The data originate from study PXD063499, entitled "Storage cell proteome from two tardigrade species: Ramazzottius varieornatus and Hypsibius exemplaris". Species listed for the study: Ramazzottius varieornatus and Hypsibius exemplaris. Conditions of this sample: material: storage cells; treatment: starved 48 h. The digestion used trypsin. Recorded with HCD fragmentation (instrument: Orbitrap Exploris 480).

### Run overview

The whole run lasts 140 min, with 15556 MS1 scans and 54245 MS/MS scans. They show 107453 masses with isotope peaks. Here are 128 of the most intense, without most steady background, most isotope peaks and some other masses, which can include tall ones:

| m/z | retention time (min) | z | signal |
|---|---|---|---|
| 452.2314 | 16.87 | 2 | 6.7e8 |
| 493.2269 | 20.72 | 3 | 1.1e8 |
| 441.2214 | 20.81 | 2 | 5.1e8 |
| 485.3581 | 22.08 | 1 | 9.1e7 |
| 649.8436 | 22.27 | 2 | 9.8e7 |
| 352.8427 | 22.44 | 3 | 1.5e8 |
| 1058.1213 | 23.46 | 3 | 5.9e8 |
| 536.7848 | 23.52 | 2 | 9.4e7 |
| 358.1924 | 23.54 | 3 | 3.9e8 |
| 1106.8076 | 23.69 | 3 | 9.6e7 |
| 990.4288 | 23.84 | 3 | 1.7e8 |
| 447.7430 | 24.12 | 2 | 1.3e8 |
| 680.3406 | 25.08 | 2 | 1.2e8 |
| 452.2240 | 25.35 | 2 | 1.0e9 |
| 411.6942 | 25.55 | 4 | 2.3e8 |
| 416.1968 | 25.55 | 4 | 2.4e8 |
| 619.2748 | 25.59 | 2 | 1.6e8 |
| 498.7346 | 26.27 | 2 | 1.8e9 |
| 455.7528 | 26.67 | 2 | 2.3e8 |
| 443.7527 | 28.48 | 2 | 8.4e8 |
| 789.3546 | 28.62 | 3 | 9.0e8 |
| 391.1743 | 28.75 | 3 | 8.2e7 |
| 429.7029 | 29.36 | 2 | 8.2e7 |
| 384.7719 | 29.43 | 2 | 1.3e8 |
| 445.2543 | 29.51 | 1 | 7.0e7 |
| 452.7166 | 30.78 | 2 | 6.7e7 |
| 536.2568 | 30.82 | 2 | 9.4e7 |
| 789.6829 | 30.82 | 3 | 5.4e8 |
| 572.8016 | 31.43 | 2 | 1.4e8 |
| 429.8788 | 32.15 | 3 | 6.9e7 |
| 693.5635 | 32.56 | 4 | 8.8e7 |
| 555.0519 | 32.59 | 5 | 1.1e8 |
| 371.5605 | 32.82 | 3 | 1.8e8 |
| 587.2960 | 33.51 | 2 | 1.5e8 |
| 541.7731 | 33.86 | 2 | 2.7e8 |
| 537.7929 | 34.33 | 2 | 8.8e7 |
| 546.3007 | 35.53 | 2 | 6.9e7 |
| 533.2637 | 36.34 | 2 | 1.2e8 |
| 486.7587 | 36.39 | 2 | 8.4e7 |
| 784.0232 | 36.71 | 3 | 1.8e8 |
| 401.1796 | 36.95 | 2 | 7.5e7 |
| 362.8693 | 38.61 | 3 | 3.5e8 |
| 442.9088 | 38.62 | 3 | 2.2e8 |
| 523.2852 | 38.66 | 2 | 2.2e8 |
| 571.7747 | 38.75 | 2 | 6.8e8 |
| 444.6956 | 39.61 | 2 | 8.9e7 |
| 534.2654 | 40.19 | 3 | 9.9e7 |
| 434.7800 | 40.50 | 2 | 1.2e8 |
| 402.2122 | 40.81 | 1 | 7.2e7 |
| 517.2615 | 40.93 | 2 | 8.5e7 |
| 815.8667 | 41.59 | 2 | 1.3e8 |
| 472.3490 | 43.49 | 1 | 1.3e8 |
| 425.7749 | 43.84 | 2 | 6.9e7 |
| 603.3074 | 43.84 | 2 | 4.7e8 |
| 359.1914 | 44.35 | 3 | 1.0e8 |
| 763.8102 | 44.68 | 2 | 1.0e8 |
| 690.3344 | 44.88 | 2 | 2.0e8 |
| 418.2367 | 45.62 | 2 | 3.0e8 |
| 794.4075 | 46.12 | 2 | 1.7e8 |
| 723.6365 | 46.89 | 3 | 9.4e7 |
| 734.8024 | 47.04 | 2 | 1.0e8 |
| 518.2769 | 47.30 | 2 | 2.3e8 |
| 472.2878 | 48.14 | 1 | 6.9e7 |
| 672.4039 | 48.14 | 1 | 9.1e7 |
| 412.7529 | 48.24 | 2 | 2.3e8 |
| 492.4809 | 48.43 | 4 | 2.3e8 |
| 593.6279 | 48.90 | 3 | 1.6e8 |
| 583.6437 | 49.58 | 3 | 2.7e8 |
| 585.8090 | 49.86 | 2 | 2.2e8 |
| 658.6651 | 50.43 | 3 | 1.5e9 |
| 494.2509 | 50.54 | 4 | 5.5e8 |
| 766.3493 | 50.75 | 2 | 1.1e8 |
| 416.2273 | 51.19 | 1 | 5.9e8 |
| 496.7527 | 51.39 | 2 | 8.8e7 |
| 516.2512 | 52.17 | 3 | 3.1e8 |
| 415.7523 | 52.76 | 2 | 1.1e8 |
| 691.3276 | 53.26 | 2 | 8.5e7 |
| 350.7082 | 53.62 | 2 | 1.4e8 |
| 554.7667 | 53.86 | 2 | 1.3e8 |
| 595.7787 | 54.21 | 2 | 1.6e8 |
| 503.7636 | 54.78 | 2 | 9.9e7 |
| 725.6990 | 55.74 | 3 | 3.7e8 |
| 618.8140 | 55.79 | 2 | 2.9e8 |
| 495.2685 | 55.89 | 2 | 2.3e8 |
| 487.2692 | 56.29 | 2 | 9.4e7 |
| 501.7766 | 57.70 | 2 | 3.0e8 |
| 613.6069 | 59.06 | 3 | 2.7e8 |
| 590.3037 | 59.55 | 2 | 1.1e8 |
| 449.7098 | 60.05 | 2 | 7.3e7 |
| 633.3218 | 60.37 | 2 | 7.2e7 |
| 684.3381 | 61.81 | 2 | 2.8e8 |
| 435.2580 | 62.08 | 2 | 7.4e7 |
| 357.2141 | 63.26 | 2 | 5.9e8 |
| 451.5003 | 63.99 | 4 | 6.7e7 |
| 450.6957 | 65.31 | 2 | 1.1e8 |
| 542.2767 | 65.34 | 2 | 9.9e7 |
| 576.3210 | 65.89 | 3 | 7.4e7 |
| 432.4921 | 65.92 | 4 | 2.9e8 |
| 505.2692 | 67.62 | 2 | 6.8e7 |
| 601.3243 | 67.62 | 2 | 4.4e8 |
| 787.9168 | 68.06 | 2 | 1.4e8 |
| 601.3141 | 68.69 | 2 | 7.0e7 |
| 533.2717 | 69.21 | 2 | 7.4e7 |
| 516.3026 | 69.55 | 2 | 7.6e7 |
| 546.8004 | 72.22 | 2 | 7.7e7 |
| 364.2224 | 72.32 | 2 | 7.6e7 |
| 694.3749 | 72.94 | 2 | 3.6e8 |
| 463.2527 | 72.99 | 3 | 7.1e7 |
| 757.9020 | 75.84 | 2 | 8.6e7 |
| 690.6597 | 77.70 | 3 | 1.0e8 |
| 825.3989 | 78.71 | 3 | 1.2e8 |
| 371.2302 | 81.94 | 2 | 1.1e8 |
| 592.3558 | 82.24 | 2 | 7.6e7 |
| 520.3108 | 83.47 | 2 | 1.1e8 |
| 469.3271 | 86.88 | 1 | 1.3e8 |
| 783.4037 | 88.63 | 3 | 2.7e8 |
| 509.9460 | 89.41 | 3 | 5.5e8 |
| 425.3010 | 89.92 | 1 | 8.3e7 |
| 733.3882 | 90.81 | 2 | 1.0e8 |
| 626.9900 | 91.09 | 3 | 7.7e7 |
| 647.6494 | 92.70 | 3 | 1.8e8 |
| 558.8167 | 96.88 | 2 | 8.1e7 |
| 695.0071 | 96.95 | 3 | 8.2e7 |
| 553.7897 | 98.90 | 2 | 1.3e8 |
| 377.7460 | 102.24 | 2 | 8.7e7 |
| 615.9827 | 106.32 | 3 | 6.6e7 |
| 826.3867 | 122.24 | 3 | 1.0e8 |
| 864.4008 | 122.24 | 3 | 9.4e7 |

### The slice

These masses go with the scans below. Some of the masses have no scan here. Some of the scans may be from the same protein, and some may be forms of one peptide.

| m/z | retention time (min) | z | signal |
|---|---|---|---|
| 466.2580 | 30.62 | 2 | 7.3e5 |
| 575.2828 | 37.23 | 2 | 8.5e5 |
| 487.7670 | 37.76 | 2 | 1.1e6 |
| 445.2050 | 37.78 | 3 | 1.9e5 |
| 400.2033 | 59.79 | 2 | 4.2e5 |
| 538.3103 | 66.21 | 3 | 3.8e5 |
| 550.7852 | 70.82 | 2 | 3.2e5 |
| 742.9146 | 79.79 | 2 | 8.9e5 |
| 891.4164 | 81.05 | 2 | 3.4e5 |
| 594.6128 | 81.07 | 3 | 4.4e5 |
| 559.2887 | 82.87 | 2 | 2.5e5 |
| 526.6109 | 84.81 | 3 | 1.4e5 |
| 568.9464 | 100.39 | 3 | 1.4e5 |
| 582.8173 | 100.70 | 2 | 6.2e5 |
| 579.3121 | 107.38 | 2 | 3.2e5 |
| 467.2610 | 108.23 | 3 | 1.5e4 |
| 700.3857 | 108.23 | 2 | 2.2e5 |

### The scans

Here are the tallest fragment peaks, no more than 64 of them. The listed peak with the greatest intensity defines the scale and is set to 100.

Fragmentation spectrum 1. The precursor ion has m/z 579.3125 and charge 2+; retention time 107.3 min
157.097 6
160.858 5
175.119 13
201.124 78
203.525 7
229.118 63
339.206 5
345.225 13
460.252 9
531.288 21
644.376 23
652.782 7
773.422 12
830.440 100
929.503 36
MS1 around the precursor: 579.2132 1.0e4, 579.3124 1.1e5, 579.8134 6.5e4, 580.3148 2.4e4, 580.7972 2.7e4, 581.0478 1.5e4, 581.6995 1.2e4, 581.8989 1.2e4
Labelled peaks:
internal VG 157.097
y1 175.119
a2 201.124
b2 229.118
y3 345.225
y4 460.252
y5 531.288
y6 644.376
y7 773.422
y8 830.440
y9 929.503
Ranking: {"DLVGELADAVR": "confident, 99%"}

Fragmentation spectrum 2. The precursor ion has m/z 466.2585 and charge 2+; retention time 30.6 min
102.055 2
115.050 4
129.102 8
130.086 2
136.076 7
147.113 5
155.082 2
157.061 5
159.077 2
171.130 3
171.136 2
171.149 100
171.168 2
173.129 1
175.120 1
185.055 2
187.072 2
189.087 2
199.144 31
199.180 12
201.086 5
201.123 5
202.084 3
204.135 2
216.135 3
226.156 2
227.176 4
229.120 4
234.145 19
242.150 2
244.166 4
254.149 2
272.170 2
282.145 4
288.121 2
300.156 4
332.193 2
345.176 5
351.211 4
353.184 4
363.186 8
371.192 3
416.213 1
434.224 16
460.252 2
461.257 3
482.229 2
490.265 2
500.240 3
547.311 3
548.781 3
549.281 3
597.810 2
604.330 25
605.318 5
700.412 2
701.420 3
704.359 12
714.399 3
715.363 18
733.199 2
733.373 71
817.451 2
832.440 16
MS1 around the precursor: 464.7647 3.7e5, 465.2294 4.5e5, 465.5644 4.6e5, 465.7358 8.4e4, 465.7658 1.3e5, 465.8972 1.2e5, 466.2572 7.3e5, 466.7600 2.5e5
Labelled peaks:
immonium E 102.055
y1-H2O 129.102
y1-NH3 130.086
y1 147.113
internal EG-CO 159.077
a2 171.149
internal EG 187.072
b2 199.144
internal AE 201.086
internal VE-CO 201.123
y2-H2O 216.135
internal VE 229.120
y2 234.145
internal GIA 242.150
internal EGI-H2O 282.145
internal AES 288.121
internal EGI 300.156
y3-H2O 345.176
y3 363.186
internal EGIA 371.192
y4-H2O 416.213
y4 434.224
y5 547.311
y6 604.330
y7-H2O 715.363
y7 733.373
y8 832.440
Ranking: {"VVEGIAESK": "confident, 99%"}

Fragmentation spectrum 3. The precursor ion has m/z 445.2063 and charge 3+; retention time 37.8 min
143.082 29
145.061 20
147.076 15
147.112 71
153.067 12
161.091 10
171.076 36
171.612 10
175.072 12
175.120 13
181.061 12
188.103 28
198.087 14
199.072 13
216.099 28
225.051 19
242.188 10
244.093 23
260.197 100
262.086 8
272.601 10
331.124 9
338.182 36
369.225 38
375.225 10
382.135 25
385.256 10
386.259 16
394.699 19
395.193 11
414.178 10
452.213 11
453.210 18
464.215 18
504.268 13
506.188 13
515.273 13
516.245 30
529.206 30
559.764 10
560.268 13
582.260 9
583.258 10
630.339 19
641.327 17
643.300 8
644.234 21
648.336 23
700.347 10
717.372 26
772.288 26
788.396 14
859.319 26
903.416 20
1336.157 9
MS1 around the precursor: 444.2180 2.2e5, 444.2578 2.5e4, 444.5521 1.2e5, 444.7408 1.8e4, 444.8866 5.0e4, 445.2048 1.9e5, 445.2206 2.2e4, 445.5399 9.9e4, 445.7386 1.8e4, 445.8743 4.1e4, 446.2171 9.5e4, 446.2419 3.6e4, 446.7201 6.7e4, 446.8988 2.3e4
Labelled peaks:
y1 147.112
a2 188.103
b2-H2O 198.087
b2-NH3 199.072
b2 216.099
y2-H2O 242.188
internal GAD 244.093
y2 260.197
internal SGAD 331.124
y3 375.225
internal HED 382.135
y6++ 394.699
internal FHE 414.178
y7++ 452.213
y4 504.268
y9++ 516.245
internal DFHE 529.206
y10++ 559.764
y10++ isotope 560.268
y5 641.327
y6 788.396
y7 903.416
Ranking: {"NTSGADFHEDLK": "confident, 99%"}

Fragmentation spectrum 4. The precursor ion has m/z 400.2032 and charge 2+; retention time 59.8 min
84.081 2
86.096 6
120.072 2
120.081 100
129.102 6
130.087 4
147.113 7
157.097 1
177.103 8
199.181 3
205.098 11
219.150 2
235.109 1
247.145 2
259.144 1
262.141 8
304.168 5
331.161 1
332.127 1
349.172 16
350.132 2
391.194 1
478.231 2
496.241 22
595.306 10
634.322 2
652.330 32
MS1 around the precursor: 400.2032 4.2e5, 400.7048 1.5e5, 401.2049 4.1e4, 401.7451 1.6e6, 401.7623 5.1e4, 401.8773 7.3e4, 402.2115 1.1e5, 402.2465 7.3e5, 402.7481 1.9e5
Labelled peaks:
immonium K-NH3 84.081
immonium F 120.081
y1-H2O 129.102
y1-NH3 130.087
y1 147.113
internal GV 157.097
a2 177.103
b2 205.098
internal VF-CO 219.150
internal FS 235.109
internal VF 247.145
y2 262.141
b3 304.168
y3-H2O 331.161
y3 349.172
p-H2O++ 391.194
y4-H2O 478.231
y4 496.241
y5 595.306
y6-H2O 634.322
y6 652.330
Ranking: {"FGVFSDK": "confident, 99%"}

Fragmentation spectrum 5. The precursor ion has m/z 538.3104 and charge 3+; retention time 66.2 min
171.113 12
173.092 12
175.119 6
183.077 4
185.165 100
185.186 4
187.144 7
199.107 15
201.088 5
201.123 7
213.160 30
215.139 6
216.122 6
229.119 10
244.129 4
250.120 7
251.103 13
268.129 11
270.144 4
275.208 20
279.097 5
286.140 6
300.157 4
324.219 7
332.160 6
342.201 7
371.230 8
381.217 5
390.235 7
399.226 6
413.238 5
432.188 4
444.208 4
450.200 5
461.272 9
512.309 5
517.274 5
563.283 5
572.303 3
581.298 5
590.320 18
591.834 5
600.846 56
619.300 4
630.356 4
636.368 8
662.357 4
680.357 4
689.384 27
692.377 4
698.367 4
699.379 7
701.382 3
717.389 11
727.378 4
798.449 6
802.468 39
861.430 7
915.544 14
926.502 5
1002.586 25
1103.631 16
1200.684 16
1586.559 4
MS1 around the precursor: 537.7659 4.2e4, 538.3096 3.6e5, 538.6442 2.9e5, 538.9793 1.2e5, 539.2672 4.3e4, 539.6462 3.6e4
Labelled peaks:
internal PT-CO 171.113
internal EA-CO 173.092
internal EA-H2O 183.077
a2 185.165
internal PT 199.107
internal EA 201.088
internal SI 201.123
b2 213.160
internal VE 229.119
internal DK 244.129
internal PTS-H2O 268.129
internal APT 270.144
y2 275.208
internal PTS 286.140
internal VEA 300.157
b3 342.201
y3 390.235
internal PTSI 399.226
b4 413.238
internal EADK 444.208
y4 461.272
internal PTSII 512.309
y5-H2O 572.303
y5 590.320
y11-H2O++ 591.834
y11++ 600.846
y12++ 636.368
b7-H2O 680.357
y6 689.384
y13-NH3++ 692.377
b7 698.367
y7 802.468
y8 915.544
y9 1002.586
y10 1103.631
y11 1200.684
Ranking: {"LVEAPTSIIVEADKK": "confident, 99%"}

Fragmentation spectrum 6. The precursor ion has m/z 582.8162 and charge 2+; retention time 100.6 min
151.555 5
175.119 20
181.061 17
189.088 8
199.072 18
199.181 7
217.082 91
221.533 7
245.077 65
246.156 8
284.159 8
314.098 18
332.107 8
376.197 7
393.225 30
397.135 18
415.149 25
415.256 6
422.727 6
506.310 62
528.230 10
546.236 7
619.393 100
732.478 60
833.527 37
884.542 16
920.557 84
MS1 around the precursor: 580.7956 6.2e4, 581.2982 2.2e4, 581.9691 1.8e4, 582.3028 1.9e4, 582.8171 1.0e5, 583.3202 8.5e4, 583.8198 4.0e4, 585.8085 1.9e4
Labelled peaks:
y1 175.119
internal ST 189.088
a2 217.082
b2 245.077
y2 246.156
b3-H2O 314.098
b3 332.107
y3-NH3 376.197
y3 393.225
b4-H2O 415.149
internal STLI 415.256
y4 506.310
b5-H2O 528.230
b5 546.236
y5 619.393
y6 732.478
y7 833.527
y8 920.557
Ranking: {"DESTLILFAR": "confident, 99%"}

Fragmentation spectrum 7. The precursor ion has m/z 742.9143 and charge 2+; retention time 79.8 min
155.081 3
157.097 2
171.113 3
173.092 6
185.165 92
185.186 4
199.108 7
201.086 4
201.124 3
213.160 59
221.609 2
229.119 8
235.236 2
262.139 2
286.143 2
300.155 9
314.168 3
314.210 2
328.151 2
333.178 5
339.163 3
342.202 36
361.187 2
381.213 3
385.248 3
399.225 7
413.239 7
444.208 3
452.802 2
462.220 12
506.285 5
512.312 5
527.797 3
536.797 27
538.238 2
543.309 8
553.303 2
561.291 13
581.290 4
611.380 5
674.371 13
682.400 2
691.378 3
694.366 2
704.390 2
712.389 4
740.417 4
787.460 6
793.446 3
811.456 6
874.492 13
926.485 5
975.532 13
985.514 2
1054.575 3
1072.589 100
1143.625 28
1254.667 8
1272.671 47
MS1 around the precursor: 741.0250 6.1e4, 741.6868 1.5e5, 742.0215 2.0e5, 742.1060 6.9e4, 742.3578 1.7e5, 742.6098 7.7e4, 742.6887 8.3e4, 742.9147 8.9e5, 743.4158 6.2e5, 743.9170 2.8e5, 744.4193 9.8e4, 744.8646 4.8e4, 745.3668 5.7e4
Against scan 5, this peptide measures about 128.10 Da lighter. Recurring here: scan 5's b2, b3 and b4. Shifted by that mass: scan 5's y3 to 262.139 (y2 here), y4 to 333.178 (y3 here), y5 to 462.220 (y4 here), y6 to 561.291 (y5 here), y7 to 674.371 (y6 here).
Labelled peaks:
internal PT-CO 171.113
internal EA-CO 173.092
a2 185.165
internal PT 199.108
internal EA 201.086
internal SI 201.124
b2 213.160
internal VE 229.119
y2 262.139
internal VEA 300.155
a3 314.210
y3 333.178
b3 342.202
a4 385.248
internal PTSI 399.225
b4 413.239
y4-H2O 444.208
y4 462.220
internal PTSII 512.312
y10-H2O++ 527.797
y10++ 536.797
y5 561.291
internal PTSIIV 611.380
y6 674.371
y7 787.460
b8-H2O 793.446
b8 811.456
y8 874.492
y9 975.532
y10-H2O 1054.575
y10 1072.589
y11 1143.625
y12-H2O 1254.667
y12 1272.671
Ranking: {"LVEAPTSIIVEADK": "confident, 99%"}

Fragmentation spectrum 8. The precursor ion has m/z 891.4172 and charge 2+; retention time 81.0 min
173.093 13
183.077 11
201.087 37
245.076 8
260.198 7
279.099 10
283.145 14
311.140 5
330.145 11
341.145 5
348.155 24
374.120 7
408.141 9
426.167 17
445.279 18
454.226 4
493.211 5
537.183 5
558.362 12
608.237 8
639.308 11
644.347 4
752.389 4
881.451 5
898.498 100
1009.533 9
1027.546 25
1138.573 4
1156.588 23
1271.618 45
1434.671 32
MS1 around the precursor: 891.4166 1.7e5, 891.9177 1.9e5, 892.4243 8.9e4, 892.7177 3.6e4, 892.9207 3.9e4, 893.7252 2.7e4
Labelled peaks:
a2 173.093
b2-H2O 183.077
b2 201.087
internal DE 245.076
y2 260.198
internal YD 279.099
internal FY-CO 283.145
internal FY 311.140
b3-H2O 330.145
internal PQD 341.145
b3 348.155
internal DEE 374.120
internal YDE 408.141
internal FYD 426.167
y4 445.279
b4-H2O 493.211
internal YDEE 537.183
y5 558.362
b5-H2O 608.237
internal PQDINA 639.308
y8 898.498
y9-H2O 1009.533
y9 1027.546
y10-H2O 1138.573
y10 1156.588
y11 1271.618
y12 1434.671
Ranking: {"EAFYDEEPQDINAIK": "confident, 99%"}

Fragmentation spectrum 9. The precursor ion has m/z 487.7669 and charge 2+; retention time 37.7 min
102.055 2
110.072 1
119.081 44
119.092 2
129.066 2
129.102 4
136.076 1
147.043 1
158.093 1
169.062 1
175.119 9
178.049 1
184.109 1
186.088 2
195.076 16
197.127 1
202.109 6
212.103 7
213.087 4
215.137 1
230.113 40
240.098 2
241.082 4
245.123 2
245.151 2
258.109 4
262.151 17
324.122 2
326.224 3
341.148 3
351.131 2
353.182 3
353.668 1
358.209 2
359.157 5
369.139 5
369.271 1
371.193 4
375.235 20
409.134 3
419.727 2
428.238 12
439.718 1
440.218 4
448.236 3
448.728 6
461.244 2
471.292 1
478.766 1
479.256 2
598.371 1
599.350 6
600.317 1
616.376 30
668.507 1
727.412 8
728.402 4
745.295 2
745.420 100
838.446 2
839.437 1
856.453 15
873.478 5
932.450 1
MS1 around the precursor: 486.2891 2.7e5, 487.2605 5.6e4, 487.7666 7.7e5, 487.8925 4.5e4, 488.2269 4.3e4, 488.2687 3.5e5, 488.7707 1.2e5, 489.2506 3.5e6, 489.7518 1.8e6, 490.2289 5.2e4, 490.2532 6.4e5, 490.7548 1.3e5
Labelled peaks:
immonium E 102.055
y1-NH3 158.093
y1 175.119
b2-H2O 212.103
b2-NH3 213.087
b2 230.113
internal QE-H2O 240.098
y2-NH3 245.123
internal QE 258.109
y2 262.151
b3-H2O 341.148
internal EQL-H2O 353.182
y3-NH3 358.209
b3 359.157
internal EQL 371.193
y3 375.235
y7-H2O++ 428.238
y4-NH3 471.292
p-H2O++ 478.766
p-NH3++ 479.256
y5-H2O 598.371
y5-NH3 599.350
y5 616.376
y6-H2O 727.412
y6 745.420
y7-NH3 856.453
y7 873.478
Ranking: {"TQEQLLSR": "confident, 99%"}

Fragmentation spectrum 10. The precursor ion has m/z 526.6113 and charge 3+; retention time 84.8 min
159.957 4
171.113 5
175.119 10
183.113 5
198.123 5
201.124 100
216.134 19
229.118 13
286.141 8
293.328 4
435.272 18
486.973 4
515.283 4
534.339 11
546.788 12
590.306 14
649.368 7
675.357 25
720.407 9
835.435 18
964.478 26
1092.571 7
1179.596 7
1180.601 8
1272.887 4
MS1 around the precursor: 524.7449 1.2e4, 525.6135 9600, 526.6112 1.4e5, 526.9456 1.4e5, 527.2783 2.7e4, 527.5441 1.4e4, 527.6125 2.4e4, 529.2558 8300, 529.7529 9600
Labelled peaks:
internal LG 171.113
y1 175.119
internal SK-H2O 198.123
a2 201.124
internal SK 216.134
b2 229.118
b3 286.141
y3 435.272
y4 534.339
y9++ 546.788
y10++ 590.306
y5 649.368
y12++ 675.357
y6 720.407
y7 835.435
y8 964.478
y9 1092.571
y10 1179.596
y10 isotope 1180.601
Ranking: {"DLGLSKEDADVFIR": "confident, 99%"}

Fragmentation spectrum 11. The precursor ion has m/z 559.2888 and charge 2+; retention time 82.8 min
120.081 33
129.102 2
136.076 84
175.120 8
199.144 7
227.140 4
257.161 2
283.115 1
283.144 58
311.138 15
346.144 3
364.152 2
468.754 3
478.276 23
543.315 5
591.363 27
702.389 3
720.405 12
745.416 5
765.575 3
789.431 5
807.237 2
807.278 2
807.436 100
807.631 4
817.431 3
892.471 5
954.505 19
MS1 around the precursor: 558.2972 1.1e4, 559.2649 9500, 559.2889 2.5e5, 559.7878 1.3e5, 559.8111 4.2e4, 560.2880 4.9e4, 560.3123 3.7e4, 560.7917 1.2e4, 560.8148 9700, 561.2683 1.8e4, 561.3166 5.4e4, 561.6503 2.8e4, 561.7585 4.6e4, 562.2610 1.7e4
Labelled peaks:
immonium F 120.081
immonium Y 136.076
y1 175.120
y2-NH3 257.161
a2 283.144
b2 311.138
internal FSE 364.152
y8-H2O++ 468.754
y4 478.276
y5 591.363
y6-H2O 702.389
y6 720.405
y7-H2O 789.431
y7 807.436
y8 954.505
Ranking: {"YFSEIGFVR": "confident, 99%"}

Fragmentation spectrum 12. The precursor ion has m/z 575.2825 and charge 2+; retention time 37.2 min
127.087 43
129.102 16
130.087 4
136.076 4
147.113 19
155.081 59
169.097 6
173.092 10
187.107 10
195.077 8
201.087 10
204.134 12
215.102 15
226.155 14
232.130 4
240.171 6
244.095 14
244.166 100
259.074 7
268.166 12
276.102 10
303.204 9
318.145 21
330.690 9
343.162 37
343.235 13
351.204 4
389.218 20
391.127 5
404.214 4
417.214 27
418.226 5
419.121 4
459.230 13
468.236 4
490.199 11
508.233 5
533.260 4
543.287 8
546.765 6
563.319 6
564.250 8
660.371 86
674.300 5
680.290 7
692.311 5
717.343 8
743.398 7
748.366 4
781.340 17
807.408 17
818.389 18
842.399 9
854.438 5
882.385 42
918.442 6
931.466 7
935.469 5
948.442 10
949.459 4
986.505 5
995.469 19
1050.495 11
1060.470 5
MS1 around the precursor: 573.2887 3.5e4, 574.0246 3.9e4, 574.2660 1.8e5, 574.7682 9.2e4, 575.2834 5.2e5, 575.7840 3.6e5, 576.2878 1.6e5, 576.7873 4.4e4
Labelled peaks:
y1-H2O 129.102
y1-NH3 130.087
immonium Y 136.076
y1 147.113
a2 187.107
b2 215.102
y2-H2O 226.155
y2 244.166
internal PGY 318.145
y6++ 330.690
b3 343.162
y3 343.235
internal DQM[Oxidation] 391.127
internal PGYV 417.214
y8++ 468.236
b4 490.199
p-CH4SO++ 543.287
y5 563.319
y6 660.371
y7 807.408
y8-NH3 918.442
y8 935.469
y9 1050.495
Ranking: {"VDQM[Oxidation]PGYVPK": "confident, 99%"}

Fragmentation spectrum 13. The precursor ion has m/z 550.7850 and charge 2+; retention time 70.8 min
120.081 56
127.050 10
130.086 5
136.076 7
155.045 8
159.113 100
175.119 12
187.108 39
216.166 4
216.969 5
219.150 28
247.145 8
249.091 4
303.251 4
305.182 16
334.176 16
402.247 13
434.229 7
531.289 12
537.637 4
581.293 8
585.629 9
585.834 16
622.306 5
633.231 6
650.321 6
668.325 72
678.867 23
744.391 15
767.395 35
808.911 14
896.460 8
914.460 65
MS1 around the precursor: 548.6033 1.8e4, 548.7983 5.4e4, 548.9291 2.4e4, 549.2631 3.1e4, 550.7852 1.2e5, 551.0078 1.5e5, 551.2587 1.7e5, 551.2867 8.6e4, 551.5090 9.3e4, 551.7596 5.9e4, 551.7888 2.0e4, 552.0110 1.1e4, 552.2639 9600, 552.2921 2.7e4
Labelled peaks:
immonium F 120.081
y1-NH3 130.086
a2 159.113
b2 187.108
internal VF-CO 219.150
internal VF 247.145
y3 305.182
b3 334.176
y4 434.229
y5 581.293
y6-H2O 650.321
y6 668.325
y7 767.395
y8-H2O 896.460
y8 914.460
Ranking: {"SVFVSFEGTK": "confident, 99%"}

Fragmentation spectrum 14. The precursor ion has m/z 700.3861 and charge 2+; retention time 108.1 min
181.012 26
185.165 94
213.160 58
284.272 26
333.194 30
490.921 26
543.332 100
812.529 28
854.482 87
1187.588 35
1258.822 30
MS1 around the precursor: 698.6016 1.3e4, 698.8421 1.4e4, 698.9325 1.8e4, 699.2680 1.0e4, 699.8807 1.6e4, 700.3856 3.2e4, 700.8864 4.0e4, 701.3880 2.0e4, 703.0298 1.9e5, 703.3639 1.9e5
Labelled peaks:
a2 185.165
b2 213.160
y2 333.194
y4 543.332
y7 854.482
Ranking: {"VLADFPVDPIWK": "fairly confident, 90%"}

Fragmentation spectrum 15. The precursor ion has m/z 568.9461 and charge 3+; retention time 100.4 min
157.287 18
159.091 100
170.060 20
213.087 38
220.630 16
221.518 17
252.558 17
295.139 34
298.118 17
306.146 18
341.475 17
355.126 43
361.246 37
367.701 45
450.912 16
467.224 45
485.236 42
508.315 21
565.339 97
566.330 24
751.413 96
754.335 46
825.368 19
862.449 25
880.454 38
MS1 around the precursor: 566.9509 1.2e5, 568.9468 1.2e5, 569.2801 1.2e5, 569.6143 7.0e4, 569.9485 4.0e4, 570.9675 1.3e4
Labelled peaks:
immonium W 159.091
internal PD 213.087
internal GFT 306.146
b3-NH3 355.126
y3 361.246
y6-NH3++ 367.701
b4-H2O 467.224
b4 485.236
y4 508.315
y5 565.339
y6 751.413
b7 754.335
b8 825.368
y7-H2O 862.449
y7 880.454
Ranking: {"QQDLPDGAEWGFTLK": "confident, 99%"}

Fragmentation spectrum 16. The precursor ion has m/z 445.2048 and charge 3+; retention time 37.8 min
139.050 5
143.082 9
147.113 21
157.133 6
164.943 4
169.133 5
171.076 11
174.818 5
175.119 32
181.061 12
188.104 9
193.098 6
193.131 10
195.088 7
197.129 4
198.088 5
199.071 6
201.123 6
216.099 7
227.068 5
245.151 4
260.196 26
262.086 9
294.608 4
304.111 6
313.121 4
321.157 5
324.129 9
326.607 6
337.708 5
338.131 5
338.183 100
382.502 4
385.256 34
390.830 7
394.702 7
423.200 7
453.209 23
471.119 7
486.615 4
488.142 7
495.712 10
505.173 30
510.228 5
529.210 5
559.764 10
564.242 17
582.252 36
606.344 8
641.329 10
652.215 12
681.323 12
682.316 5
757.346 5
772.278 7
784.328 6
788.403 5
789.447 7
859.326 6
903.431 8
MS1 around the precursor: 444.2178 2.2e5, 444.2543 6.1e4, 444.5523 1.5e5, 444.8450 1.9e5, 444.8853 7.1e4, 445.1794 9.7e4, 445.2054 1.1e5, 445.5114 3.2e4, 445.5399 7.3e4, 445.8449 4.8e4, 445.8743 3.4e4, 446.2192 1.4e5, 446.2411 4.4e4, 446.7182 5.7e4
The same precursor as scan 3 and at about the same time. Recurring here: that scan's b2, y1, y2, y5, y6, y6++, y7 and y10++.
Labelled peaks:
y1 147.113
a2 188.104
b2-H2O 198.088
b2-NH3 199.071
b2 216.099
y2 260.196
y6++ 394.702
y10++ 559.764
y5 641.329
y6 788.403
y7 903.431
Ranking: {"NTSGADFHEDLK": "confident, 99%"}

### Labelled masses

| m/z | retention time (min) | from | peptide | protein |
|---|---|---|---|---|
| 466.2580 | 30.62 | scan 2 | VVEGIAESK | SMP-LTD domain-containing protein (A0A1D1VRK0) |
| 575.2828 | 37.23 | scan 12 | VDQM[Oxidation]PGYVPK | SMP-LTD domain-containing protein (A0A1D1VRK0) |
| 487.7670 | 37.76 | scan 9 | TQEQLLSR | SMP-LTD domain-containing protein (A0A1D1VRK0) |
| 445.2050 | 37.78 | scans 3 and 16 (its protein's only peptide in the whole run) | NTSGADFHEDLK | nicotinamidase (A0A1D1W4N6) (rests on one peptide) |
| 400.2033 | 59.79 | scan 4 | FGVFSDK | SMP-LTD domain-containing protein (A0A1D1VRK0) |
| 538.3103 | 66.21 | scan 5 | LVEAPTSIIVEADKK | SMP-LTD domain-containing protein (A0A1D1VRK0) |
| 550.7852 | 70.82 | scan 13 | SVFVSFEGTK | SMP-LTD domain-containing protein (A0A1D1VRK0) |
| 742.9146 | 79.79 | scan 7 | LVEAPTSIIVEADK | SMP-LTD domain-containing protein (A0A1D1VRK0) |
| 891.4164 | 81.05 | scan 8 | EAFYDEEPQDINAIK | SMP-LTD domain-containing protein (A0A1D1VRK0) |
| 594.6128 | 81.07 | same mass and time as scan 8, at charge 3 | EAFYDEEPQDINAIK | SMP-LTD domain-containing protein (A0A1D1VRK0) |
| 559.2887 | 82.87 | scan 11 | YFSEIGFVR | SMP-LTD domain-containing protein (A0A1D1VRK0) |
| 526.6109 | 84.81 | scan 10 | DLGLSKEDADVFIR | SMP-LTD domain-containing protein (A0A1D1VRK0) |
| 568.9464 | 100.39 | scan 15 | QQDLPDGAEWGFTLK | Putative alpha-L-fucosidase (A0A1D1UK95) |
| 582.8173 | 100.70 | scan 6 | DESTLILFAR | SMP-LTD domain-containing protein (A0A1D1VRK0) |
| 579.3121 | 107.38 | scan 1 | DLVGELADAVR | Putative alpha-L-fucosidase (A0A1D1UK95) |
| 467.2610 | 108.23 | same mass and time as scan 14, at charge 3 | VLADFPVDPIWK | SMP-LTD domain-containing protein (A0A1D1VRK0) |
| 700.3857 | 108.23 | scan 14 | VLADFPVDPIWK | SMP-LTD domain-containing protein (A0A1D1VRK0) |

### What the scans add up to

- Scans 1 and 15: 2 peptides of Putative alpha-L-fucosidase (RvY_02380-1, A0A1D1UK95). These scans cover residues 174-184 and 463-477 of its 512 residues.
- Scans 2, 4, 5, 6, 7, 8, 9, 10, 11, 12, 13 and 14: 12 peptides of SMP-LTD domain-containing protein (RvY_13997-1, A0A1D1VRK0). These scans cover residues 29-36, 57-70, 80-89, 123-132, 146-160, 199-213, 221-230, 274-285, 322-328, 426-434 and 438-446 of its 561 residues.